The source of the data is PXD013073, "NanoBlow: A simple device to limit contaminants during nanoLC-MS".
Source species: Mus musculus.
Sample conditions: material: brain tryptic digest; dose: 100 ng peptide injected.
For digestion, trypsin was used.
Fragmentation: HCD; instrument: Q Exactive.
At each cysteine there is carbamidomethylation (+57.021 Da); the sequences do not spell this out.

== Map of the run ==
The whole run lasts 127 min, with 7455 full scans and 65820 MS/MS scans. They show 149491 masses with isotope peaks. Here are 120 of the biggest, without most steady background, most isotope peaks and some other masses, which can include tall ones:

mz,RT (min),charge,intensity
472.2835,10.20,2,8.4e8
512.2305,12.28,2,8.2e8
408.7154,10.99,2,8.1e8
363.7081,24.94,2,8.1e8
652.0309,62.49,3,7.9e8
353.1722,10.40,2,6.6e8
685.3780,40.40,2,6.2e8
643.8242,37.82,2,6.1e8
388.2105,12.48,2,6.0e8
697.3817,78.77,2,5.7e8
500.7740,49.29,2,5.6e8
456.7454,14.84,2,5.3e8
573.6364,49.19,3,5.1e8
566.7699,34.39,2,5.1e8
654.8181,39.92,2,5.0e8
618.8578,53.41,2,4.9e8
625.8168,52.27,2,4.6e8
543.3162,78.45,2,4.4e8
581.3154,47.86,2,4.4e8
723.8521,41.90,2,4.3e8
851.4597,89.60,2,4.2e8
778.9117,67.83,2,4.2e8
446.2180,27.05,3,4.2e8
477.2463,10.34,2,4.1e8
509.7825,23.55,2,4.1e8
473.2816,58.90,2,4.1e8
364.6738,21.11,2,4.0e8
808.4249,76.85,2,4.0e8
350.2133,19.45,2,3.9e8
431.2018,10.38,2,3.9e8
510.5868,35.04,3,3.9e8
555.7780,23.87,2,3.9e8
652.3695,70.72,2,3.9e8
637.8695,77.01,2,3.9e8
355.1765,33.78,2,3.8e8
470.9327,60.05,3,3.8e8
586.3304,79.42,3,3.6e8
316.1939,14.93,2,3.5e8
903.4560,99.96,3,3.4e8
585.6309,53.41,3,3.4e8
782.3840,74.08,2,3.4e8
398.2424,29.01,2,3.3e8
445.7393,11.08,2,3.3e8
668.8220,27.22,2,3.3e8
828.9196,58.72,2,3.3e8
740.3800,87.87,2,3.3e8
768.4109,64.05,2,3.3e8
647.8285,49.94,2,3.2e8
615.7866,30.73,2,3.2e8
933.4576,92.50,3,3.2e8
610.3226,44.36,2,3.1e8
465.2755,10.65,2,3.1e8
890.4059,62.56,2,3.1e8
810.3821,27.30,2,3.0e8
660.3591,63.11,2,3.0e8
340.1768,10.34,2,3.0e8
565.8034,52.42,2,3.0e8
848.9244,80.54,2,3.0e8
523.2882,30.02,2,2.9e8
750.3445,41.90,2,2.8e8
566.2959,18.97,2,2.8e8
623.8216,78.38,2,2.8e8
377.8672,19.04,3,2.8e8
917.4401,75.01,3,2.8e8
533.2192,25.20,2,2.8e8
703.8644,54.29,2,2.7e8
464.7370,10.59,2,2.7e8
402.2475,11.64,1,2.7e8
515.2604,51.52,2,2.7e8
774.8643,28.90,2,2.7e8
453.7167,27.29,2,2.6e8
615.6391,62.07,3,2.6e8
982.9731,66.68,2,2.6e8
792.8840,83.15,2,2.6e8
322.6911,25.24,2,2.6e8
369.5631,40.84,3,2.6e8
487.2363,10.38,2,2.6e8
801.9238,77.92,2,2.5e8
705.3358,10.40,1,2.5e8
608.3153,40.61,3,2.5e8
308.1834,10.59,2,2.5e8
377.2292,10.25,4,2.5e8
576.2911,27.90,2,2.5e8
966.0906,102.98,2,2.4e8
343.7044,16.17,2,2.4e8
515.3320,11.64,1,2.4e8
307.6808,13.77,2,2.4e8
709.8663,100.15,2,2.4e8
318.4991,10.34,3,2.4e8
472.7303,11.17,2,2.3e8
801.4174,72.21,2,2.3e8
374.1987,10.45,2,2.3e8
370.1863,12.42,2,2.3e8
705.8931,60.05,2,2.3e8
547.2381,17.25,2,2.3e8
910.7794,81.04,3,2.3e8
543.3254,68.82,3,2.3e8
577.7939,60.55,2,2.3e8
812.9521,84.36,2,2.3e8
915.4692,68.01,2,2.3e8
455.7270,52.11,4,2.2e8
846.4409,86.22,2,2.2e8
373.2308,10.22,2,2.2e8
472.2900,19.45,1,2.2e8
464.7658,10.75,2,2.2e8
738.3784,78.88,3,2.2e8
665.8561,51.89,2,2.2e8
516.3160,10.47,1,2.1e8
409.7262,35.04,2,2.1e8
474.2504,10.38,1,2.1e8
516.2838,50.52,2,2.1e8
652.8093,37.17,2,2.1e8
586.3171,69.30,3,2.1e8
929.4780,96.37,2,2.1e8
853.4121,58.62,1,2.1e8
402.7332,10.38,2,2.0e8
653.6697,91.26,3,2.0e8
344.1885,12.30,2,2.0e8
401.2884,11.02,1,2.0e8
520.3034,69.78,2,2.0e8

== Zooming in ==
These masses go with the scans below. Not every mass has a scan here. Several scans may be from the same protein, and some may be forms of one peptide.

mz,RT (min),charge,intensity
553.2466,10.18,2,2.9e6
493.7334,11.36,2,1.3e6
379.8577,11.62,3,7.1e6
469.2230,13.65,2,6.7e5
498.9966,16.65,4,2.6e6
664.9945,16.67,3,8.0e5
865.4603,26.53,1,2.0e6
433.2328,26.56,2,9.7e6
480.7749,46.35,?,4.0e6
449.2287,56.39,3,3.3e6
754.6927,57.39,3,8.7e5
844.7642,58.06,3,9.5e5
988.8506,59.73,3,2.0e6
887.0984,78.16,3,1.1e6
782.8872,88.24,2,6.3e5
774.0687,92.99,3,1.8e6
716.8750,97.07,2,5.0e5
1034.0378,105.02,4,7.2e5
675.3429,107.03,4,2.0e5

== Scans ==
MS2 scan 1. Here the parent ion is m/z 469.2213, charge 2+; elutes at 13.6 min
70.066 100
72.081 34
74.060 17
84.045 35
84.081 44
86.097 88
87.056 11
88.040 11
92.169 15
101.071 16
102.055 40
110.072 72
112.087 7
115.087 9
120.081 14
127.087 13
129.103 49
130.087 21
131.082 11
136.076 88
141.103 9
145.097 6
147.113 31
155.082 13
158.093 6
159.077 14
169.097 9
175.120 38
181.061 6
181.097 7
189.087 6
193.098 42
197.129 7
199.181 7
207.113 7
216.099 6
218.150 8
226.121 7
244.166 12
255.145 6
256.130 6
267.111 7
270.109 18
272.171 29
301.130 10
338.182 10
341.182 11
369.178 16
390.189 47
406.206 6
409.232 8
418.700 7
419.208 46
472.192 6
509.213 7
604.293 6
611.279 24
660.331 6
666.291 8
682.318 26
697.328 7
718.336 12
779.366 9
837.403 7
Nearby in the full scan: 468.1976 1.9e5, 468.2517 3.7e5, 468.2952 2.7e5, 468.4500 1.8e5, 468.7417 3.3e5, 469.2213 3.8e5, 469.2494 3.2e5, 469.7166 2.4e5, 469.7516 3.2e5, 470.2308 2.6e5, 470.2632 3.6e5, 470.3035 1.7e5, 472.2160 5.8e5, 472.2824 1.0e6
Rank 1: TGPAGSEYR
Reliability: very strong
Protein: Pleiotropic regulator 1 (Plrg1, Q922V4)
Fragment matches:
immonium P: 70.066
a1: 74.060
immonium E-H2O: 84.045
immonium E: 102.055
immonium R-NH3: 112.087
a2: 131.082
immonium Y: 136.076
y1-NH3: 158.093
b2: 159.077
y1: 175.120
int AGS: 216.099
int GPA: 226.121
b3: 256.130
y2: 338.182
y7++: 390.189
y8++: 418.700
y5: 611.279
y6: 682.318
y7: 779.366

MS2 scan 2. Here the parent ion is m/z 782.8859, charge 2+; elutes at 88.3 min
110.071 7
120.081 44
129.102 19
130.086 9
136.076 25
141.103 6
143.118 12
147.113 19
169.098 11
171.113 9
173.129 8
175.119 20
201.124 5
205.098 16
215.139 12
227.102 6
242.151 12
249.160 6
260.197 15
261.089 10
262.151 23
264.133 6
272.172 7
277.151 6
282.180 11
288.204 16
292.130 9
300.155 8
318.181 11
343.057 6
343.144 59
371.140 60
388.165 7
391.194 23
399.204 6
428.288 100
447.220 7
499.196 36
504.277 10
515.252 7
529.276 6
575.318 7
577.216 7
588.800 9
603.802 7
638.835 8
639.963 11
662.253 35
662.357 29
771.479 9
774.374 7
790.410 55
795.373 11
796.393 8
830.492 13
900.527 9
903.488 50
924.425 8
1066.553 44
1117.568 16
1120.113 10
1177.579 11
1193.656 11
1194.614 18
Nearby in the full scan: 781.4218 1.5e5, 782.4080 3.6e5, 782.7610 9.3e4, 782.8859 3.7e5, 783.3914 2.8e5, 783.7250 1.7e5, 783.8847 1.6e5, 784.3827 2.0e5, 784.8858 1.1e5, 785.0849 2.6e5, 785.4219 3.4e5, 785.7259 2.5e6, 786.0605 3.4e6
Rank 1: no reliable match

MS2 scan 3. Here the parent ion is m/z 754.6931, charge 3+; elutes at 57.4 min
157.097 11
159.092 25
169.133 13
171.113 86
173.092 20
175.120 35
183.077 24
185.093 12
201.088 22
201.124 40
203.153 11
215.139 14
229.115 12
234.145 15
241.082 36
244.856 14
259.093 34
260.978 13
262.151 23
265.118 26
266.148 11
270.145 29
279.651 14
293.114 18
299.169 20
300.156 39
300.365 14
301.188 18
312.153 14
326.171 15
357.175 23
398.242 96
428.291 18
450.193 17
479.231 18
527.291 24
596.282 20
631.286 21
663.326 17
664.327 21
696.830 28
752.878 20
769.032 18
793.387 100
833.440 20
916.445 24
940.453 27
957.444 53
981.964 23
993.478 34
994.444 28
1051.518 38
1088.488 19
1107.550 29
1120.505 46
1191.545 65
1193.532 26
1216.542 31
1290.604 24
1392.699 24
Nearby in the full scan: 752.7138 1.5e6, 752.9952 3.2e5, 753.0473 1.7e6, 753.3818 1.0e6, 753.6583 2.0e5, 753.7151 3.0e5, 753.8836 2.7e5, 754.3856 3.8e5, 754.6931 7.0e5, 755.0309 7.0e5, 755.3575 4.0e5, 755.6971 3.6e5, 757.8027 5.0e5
Rank 1: AVEAEEELTVAYGYDHSPPGK
Reliability: strong
Protein: Histone-lysine N-methyltransferase SETD7 (Setd7, Q8VHL1)
Fragment matches:
b2: 171.113
b3: 300.156
y3: 301.188
y4: 398.242
y9++: 479.231
y11++: 596.282
y14++: 752.878
y9: 957.444
y18++: 981.964
y10: 1120.505
y11: 1191.545
y12: 1290.604

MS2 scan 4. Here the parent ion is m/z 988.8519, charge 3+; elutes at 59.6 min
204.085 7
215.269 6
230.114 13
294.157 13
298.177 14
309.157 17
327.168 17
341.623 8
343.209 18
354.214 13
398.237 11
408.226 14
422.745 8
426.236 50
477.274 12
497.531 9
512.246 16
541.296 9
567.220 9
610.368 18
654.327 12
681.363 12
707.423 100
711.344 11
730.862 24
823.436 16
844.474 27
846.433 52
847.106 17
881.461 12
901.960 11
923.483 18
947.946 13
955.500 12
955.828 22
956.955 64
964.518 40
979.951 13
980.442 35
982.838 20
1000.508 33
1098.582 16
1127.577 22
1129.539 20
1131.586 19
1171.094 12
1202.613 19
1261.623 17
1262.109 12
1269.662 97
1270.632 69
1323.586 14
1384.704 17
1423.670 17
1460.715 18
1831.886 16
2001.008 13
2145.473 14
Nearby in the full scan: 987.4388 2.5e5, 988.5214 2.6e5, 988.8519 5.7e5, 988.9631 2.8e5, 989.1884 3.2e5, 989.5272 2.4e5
Rank 1: VPTQPTSGPVPTTQIQ[+0.9840]EASAEHPPAVAPR
Reliability: strong
Protein: NADH:ubiquinone oxidoreductase core subunit V3 (Ndufv3, Q3U422)
Fragment matches:
int TQ: 230.114
b3: 298.177
int PTQ-H2O: 309.157
int PTQ: 327.168
y3: 343.209
y7++: 354.214
b4-H2O: 408.226
y8++: 422.745
b4: 426.236
int PTTQI: 541.296
y6: 610.368
y7: 707.423
y14++: 730.862
y8: 844.474
y17++: 901.960
y9-H2O: 955.500
b10: 964.518
parent-H2O+++: 982.838
y22++: 1127.577
b22++: 1129.539
y11: 1131.586
y23++: 1171.094
y12: 1202.613
y25-NH3++: 1261.623
b25++: 1262.109
y27++: 1384.704
y14: 1460.715
y19: 2001.008

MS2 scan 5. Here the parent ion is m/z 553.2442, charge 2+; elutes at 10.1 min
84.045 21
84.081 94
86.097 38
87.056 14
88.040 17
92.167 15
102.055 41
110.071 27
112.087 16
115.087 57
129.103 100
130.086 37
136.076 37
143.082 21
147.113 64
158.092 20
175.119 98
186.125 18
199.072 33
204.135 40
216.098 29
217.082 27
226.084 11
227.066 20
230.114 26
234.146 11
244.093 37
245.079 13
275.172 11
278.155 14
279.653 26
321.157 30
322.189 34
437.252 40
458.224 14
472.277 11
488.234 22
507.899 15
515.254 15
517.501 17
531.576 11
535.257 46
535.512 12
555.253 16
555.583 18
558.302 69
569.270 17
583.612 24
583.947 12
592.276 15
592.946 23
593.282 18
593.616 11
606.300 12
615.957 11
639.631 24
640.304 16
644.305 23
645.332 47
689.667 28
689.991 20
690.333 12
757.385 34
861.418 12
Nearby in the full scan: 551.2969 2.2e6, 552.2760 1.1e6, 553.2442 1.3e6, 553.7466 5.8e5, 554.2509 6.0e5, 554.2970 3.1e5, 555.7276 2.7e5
Rank 1: EDSESPGTQR
Reliability: strong
Protein: Jupiter microtubule associated homolog 1 (Jpt1, P97825)
Fragment matches:
immonium E-H2O: 84.045
immonium D: 88.040
a1: 102.055
immonium R-NH3: 112.087
y1-NH3: 158.092
y1: 175.119
a2: 217.082
b2-H2O: 227.066
b2: 245.079
y5++: 279.653
y5: 558.302
y6: 645.332
y8: 861.418

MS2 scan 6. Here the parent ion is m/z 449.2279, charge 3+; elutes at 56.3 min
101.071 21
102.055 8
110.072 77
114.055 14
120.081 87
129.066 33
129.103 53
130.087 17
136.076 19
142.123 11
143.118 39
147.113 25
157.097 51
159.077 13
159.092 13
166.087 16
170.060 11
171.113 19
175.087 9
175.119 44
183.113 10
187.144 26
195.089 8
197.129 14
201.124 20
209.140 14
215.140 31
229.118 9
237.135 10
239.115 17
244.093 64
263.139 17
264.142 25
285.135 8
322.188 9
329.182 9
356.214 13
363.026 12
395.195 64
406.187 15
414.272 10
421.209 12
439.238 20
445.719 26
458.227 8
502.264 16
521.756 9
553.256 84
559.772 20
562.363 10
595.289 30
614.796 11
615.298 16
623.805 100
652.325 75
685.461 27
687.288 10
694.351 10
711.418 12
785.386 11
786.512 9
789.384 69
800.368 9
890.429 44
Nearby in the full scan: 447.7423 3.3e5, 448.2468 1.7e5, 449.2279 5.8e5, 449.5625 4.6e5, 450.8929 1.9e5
Rank 1: VGADLTHVFCAR
Reliability: very strong
Protein: ATP-dependent (S)-NAD(P)H-hydrate dehydratase (Naxd, Q9CZ42)
Fragment matches:
int GA-CO: 101.071
immonium H: 110.072
immonium F: 120.081
int GA: 129.066
a2: 129.103
b2: 157.097
y1: 175.119
int LT-CO: 187.144
int LT-H2O: 197.129
int DL-CO: 201.124
int HV-CO: 209.140
int LT: 215.140
int DL: 229.118
int HV: 237.135
int TH: 239.115
int GAD: 244.093
y6++: 395.195
y3: 406.187
y7++: 445.719
y8++: 502.264
y4: 553.256
y9++: 559.772
y10++: 595.289
y11-H2O++: 614.796
y11-H2O++ isotope: 615.298
y11++: 623.805
y5: 652.325
b7: 694.351
y6: 789.384
y7: 890.429

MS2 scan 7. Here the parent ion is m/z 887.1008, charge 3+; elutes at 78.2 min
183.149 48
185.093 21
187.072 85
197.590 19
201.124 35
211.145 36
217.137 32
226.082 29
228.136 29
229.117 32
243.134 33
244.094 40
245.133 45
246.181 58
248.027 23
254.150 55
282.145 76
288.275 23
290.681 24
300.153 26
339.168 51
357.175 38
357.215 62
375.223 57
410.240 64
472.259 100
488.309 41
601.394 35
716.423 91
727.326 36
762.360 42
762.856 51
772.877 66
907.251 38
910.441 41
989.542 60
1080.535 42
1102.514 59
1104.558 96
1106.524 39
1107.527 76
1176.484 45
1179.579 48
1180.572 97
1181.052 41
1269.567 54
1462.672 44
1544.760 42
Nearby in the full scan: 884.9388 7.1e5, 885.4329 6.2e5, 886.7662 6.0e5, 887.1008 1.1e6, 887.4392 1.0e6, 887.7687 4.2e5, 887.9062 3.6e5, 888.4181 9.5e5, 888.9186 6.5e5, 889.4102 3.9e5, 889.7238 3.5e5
Rank 1: EGLGVNEVHYVDN[+0.9840]QDCIDLIEVK
Reliability: moderate
Other contenders: EGLGVNEVHYVDNQ[+0.9840]DCIDLIEVK - very weak
Protein: Unconventional myosin-VI (Myo6, Q64331)
Fragment matches under the best match:
b2: 187.072
int EV-CO: 201.124
int NE-H2O: 226.082
int GLG: 228.136
int EV: 229.117
int IE: 243.134
int NE: 244.094
y2: 246.181
b3-H2O: 282.145
b3: 300.153
b4-H2O: 339.168
b4: 357.175
y3-H2O: 357.215
y3: 375.223
y4: 488.309
y5: 601.394
y6: 716.423
y8: 989.542
y18++: 1102.514
y9: 1104.558
b11-H2O: 1179.579
y20++: 1180.572
y12: 1462.672

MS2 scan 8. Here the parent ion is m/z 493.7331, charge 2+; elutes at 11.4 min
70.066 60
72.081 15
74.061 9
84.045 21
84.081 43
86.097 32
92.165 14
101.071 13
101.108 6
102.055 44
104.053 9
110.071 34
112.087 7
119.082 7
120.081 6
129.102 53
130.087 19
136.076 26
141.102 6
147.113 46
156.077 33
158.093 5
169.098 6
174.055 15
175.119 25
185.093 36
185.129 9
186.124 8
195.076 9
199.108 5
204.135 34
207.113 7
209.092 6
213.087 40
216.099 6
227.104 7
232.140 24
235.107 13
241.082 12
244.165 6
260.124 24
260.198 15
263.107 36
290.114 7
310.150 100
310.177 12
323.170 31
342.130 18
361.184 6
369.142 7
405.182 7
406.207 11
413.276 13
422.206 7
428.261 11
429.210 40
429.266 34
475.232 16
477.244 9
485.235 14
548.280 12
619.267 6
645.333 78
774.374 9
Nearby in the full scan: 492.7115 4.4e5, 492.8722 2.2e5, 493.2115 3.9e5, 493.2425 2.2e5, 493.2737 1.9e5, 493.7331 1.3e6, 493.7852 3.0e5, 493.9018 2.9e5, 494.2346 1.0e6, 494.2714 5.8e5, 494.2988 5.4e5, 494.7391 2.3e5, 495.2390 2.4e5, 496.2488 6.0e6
Rank 1: DPEPAAGSSR
Reliability: very strong
Protein: Rab11 family-interacting protein 5 (Rab11fip5, Q8R361)
Fragment matches:
immonium P: 70.066
immonium E-H2O: 84.045
immonium E: 102.055
immonium R-NH3: 112.087
y1-NH3: 158.093
y1: 175.119
a2: 185.093
b2-H2O: 195.076
b2: 213.087
int AGS: 216.099
y7++: 323.170
b3: 342.130
y4: 406.207
y5: 477.244
y6: 548.280
y7: 645.333
y8: 774.374

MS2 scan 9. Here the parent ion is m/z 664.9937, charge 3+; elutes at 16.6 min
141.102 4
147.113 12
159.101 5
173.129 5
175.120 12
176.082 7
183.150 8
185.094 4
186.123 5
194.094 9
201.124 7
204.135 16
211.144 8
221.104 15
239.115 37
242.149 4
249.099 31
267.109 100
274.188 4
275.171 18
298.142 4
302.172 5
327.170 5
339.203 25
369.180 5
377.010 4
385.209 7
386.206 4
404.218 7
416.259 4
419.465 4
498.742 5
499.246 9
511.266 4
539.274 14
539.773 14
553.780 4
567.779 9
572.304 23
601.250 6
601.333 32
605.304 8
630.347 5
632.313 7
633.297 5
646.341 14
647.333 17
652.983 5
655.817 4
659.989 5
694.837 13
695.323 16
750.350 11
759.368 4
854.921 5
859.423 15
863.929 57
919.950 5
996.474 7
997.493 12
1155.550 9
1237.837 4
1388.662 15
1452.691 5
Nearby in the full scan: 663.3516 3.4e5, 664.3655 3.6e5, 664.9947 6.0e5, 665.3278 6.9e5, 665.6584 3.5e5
Rank 1: HEPLQPSAHHSAEPAEAGK
Reliability: very strong
Protein: Methyl-CpG-binding protein 2 (Mecp2, Q9Z2D6)
Fragment matches:
y1: 147.113
int PL-CO: 183.150
int PS: 185.094
y2-H2O: 186.123
y4-NH3++: 194.094
y2: 204.135
int PL: 211.144
a2: 239.115
int LQ: 242.149
b2-H2O: 249.099
b2: 267.109
y3: 275.171
int AEP: 298.142
int PLQ: 339.203
int AEPA: 369.180
y4-H2O: 386.206
y4: 404.218
y10++: 498.742
b9++: 499.246
b10++: 567.779
y6: 572.304
b5: 605.304
y14++: 694.837
y15-NH3++: 750.350
y17-H2O++: 854.921
y9: 859.423
y17++: 863.929
y18-NH3++: 919.950
y10: 996.474
b9: 997.493
y14: 1388.662

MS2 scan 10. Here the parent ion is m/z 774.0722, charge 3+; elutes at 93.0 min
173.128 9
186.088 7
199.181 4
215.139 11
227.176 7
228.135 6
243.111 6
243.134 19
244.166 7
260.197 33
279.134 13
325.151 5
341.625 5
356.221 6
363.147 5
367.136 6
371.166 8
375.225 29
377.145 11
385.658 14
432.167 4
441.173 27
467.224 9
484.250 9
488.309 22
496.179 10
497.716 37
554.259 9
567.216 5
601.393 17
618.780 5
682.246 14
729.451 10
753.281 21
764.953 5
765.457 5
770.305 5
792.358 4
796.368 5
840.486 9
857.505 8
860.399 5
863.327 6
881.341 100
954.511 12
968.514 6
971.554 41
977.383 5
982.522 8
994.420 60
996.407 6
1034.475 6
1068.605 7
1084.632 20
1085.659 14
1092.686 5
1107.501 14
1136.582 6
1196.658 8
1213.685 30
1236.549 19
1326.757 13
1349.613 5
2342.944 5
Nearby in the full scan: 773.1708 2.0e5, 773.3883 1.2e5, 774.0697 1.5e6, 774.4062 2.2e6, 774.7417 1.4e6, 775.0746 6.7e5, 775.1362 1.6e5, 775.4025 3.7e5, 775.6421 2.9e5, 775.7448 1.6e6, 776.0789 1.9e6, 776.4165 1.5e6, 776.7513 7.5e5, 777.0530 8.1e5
Rank 1: N[+0.9840]GGHEADAQILELNQQLLDLK
Reliability: strong
Protein: Microtubule-associated protein RP/EB family member 3 (Mapre3, Q6PER3)
Fragment matches:
int IL-CO: 199.181
int LE-CO: 215.139
int IL: 227.176
int LN: 228.135
int NQ: 243.111
int LE: 243.134
y2: 260.197
b7++: 341.625
y6-H2O++: 356.221
b4: 367.136
int NQQ: 371.166
y3: 375.225
b8++: 377.145
b9-H2O++: 432.167
b9++: 441.173
int LNQQ: 484.250
y4: 488.309
b5: 496.179
b10++: 497.716
b11++: 554.259
b6: 567.216
y5: 601.393
b12++: 618.780
b7: 682.246
y6: 729.451
b8: 753.281
b15++: 796.368
y7-NH3: 840.486
y7: 857.505
b16++: 860.399
b9-H2O: 863.327
b9: 881.341
y17-H2O++: 968.514
y8: 971.554
b10: 994.420
y9: 1084.632
b11: 1107.501
y10-NH3: 1196.658
y10: 1213.685
b12: 1236.549
y11: 1326.757

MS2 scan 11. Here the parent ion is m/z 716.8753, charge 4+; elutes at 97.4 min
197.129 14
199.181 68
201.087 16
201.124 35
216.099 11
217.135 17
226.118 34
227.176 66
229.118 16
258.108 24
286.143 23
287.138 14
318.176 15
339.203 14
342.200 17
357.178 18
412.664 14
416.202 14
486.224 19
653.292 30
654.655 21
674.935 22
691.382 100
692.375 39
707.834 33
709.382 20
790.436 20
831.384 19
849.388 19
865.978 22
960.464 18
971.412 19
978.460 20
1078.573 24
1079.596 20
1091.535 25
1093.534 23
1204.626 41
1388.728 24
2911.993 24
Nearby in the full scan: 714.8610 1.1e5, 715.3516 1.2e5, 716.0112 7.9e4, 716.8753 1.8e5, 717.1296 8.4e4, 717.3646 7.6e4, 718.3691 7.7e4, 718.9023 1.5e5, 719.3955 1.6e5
Rank 1: no peptide assigned

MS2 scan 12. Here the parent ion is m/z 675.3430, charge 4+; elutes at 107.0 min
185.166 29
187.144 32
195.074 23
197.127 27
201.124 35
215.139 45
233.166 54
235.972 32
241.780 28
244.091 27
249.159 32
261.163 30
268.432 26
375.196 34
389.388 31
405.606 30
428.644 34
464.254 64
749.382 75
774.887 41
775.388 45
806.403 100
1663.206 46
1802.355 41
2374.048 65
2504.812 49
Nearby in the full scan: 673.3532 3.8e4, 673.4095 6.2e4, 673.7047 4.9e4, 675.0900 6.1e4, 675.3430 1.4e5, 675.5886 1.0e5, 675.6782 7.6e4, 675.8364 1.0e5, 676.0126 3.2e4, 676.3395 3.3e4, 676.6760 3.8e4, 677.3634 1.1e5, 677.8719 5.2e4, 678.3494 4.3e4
Rank 1: VTNGELLAQYMAEAASELGPSTPYGK at M+1
Reliability: weak
Other contenders: VTN[+0.9840]GELLAQYMAEAASELGPSTPYGK - very weak
Protein: Endophilin-B2 (Sh3glb2, Q8R3V5), if the peptide is right
Fragment matches under the best match:
b2: 201.124
y7++: 375.196
y4: 464.254
y7: 749.382
y8: 806.403

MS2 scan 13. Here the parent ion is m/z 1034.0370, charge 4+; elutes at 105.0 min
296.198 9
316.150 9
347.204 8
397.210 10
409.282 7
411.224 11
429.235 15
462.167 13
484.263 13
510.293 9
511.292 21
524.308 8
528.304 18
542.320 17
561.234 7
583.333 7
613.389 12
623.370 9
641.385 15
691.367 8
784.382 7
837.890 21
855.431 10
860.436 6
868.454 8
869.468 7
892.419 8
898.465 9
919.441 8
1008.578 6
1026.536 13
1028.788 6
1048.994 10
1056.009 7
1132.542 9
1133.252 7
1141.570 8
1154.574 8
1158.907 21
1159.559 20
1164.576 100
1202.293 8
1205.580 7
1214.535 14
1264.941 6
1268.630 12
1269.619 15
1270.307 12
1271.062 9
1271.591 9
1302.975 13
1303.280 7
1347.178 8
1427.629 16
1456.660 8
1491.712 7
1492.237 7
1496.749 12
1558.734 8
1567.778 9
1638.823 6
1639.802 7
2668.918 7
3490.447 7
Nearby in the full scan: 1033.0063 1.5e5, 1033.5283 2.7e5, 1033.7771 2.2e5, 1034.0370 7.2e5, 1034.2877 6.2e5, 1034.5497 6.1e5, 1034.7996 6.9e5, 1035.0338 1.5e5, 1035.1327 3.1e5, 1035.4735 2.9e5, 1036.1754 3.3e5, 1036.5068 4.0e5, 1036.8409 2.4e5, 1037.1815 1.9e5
Rank 1: LLVDSLPPSTKPFQEAQSELN[+0.9840]QAAADLNQSAGEVVHATR
Reliability: weak
Other contenders: LLVDSLPPSTKPFQEAQSELNQ[+0.9840]AAADLNQSAGEVVHATR - very weak; LLVDSLPPSTKPFQEAQ[+0.9840]SELNQAAADLNQSAGEVVHATR - very weak
Protein: Talin-2 (Tln2, Q71LX4)
Fragment matches under the best match:
int DSL: 316.150
y3: 347.204
y4: 484.263
b5-H2O: 510.293
b5: 528.304
y5: 583.333
a6: 613.389
b6-H2O: 623.370
b6: 641.385
y13++: 691.367
y15++: 784.382
y17++: 855.431
y8: 868.454
y10: 1026.536
y32+++: 1132.542
y22++: 1141.570
y11: 1154.574
y23++: 1205.580
y12: 1268.630
y37+++: 1302.975
y28++: 1491.712
y14: 1496.749
y15: 1567.778
y16: 1638.823

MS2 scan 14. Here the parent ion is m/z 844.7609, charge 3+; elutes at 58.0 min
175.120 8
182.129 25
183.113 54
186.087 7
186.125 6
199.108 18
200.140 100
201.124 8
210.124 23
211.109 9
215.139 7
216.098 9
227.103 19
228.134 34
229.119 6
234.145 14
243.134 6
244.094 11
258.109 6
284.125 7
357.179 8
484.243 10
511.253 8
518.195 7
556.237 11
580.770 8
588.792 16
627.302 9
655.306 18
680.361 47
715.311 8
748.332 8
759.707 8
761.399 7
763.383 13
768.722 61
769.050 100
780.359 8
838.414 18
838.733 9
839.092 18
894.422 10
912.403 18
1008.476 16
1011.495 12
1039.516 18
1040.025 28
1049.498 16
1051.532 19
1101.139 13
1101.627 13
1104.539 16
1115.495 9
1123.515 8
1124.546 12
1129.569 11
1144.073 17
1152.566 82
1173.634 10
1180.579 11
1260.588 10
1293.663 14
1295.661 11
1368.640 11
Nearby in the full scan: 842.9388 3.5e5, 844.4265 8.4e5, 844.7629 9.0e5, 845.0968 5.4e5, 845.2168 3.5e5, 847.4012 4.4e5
Rank 1: QVPEGGSQVQ[+0.9840]EVLEDQKPVSYSK
Reliability: very weak
Other contenders: QVPEGGSQVQEVLEDQKPVSYSK at M+1 - very weak; QVPEGGSQ[+0.9840]VQEVLEDQKPVSYSK - very weak
Protein: NADH:ubiquinone oxidoreductase core subunit V3 (Ndufv3, Q3U422)
Fragment matches under the best match:
y3++: 199.108
a2: 200.140
b2-H2O: 210.124
b2-NH3: 211.109
b2: 228.134
y2: 234.145
int EGG: 244.094
int PEG: 284.125
int QVQ[+0.9840]: 357.179
y4: 484.243
b5: 511.253
int PEGGSQ: 556.237
b7: 655.306
y6: 680.361
y13++: 761.399
y21+++: 769.050
parent-NH3+++: 839.092
y18++: 1011.495
y19++: 1040.025
y9: 1051.532
y20++: 1104.539
y21-H2O++: 1144.073
y10: 1180.579
y11: 1293.663

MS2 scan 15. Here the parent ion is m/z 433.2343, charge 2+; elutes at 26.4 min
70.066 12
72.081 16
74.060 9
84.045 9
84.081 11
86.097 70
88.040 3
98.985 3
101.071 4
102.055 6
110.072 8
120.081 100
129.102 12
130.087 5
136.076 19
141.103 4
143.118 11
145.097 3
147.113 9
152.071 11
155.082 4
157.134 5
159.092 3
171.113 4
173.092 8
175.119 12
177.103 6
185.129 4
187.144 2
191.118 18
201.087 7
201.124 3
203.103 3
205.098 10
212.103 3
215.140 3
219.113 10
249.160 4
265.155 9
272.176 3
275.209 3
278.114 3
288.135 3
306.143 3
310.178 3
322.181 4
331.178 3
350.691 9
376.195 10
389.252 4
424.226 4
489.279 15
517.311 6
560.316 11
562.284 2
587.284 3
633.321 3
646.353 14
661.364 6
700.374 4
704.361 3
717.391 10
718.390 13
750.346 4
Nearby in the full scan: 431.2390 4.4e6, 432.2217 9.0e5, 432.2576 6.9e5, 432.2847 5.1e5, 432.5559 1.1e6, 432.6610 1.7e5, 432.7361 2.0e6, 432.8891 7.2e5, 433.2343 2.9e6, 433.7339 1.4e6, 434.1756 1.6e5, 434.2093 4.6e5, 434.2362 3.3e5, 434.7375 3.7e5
Rank 1: FGTALSNR
Reliability: very strong
Protein: Neurofascin (Nfasc, Q810U3)
Fragment matches:
immonium T: 74.060
immonium L/I: 86.097
immonium F: 120.081
int TA-CO: 145.097
int TA-H2O: 155.082
int AL-CO: 157.134
int TA: 173.092
y1: 175.119
a2: 177.103
int AL: 185.129
int LS: 201.124
b2: 205.098
b3-H2O: 288.135
b3: 306.143
y6-H2O++: 322.181
y7-H2O++: 350.691
y3: 376.195
parent-H2O++: 424.226
y4: 489.279
y5: 560.316
y6: 661.364
y7-H2O: 700.374
y7: 718.390

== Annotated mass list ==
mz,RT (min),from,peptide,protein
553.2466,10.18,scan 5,EDSESPGTQR,Jpt1
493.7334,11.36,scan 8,DPEPAAGSSR,Rab11fip5
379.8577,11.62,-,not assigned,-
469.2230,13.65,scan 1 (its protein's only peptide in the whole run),TGPAGSEYR,Plrg1 (rests on one peptide)
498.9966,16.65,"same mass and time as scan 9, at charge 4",HEPLQPSAHHSAEPAEAGK,Mecp2
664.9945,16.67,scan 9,HEPLQPSAHHSAEPAEAGK,Mecp2
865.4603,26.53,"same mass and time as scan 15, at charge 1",FGTALSNR,Nfasc
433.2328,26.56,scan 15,FGTALSNR,Nfasc
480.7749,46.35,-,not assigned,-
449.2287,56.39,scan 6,VGADLTHVFCAR,Naxd
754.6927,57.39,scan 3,AVEAEEELTVAYGYDHSPPGK,Setd7
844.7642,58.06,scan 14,QVPEGGSQVQ[+0.9840]EVLEDQKPVSYSK (modification uncertain),Ndufv3
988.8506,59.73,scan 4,VPTQPTSGPVPTTQIQ[+0.9840]EASAEHPPAVAPR,Ndufv3
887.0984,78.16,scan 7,EGLGVNEVHYVDN[+0.9840]QDCIDLIEVK (site uncertain),Myo6
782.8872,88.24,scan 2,not assigned,-
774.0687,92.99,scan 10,N[+0.9840]GGHEADAQILELNQQLLDLK,Mapre3
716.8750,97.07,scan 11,not assigned,-
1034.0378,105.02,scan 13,LLVDSLPPSTKPFQEAQSELN[+0.9840]QAAADLNQSAGEVVHATR (site uncertain),Tln2
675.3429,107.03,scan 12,VTNGELLAQYMAEAASELGPSTPYGK at M+1 (only a guess),"Sh3glb2, if the peptide is right"

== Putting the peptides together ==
- Scans 4 and 14: 2 peptides of NADH:ubiquinone oxidoreductase core subunit V3 (Ndufv3, Q3U422). These scans cover residues 297-325 and 355-377 of its 468 residues.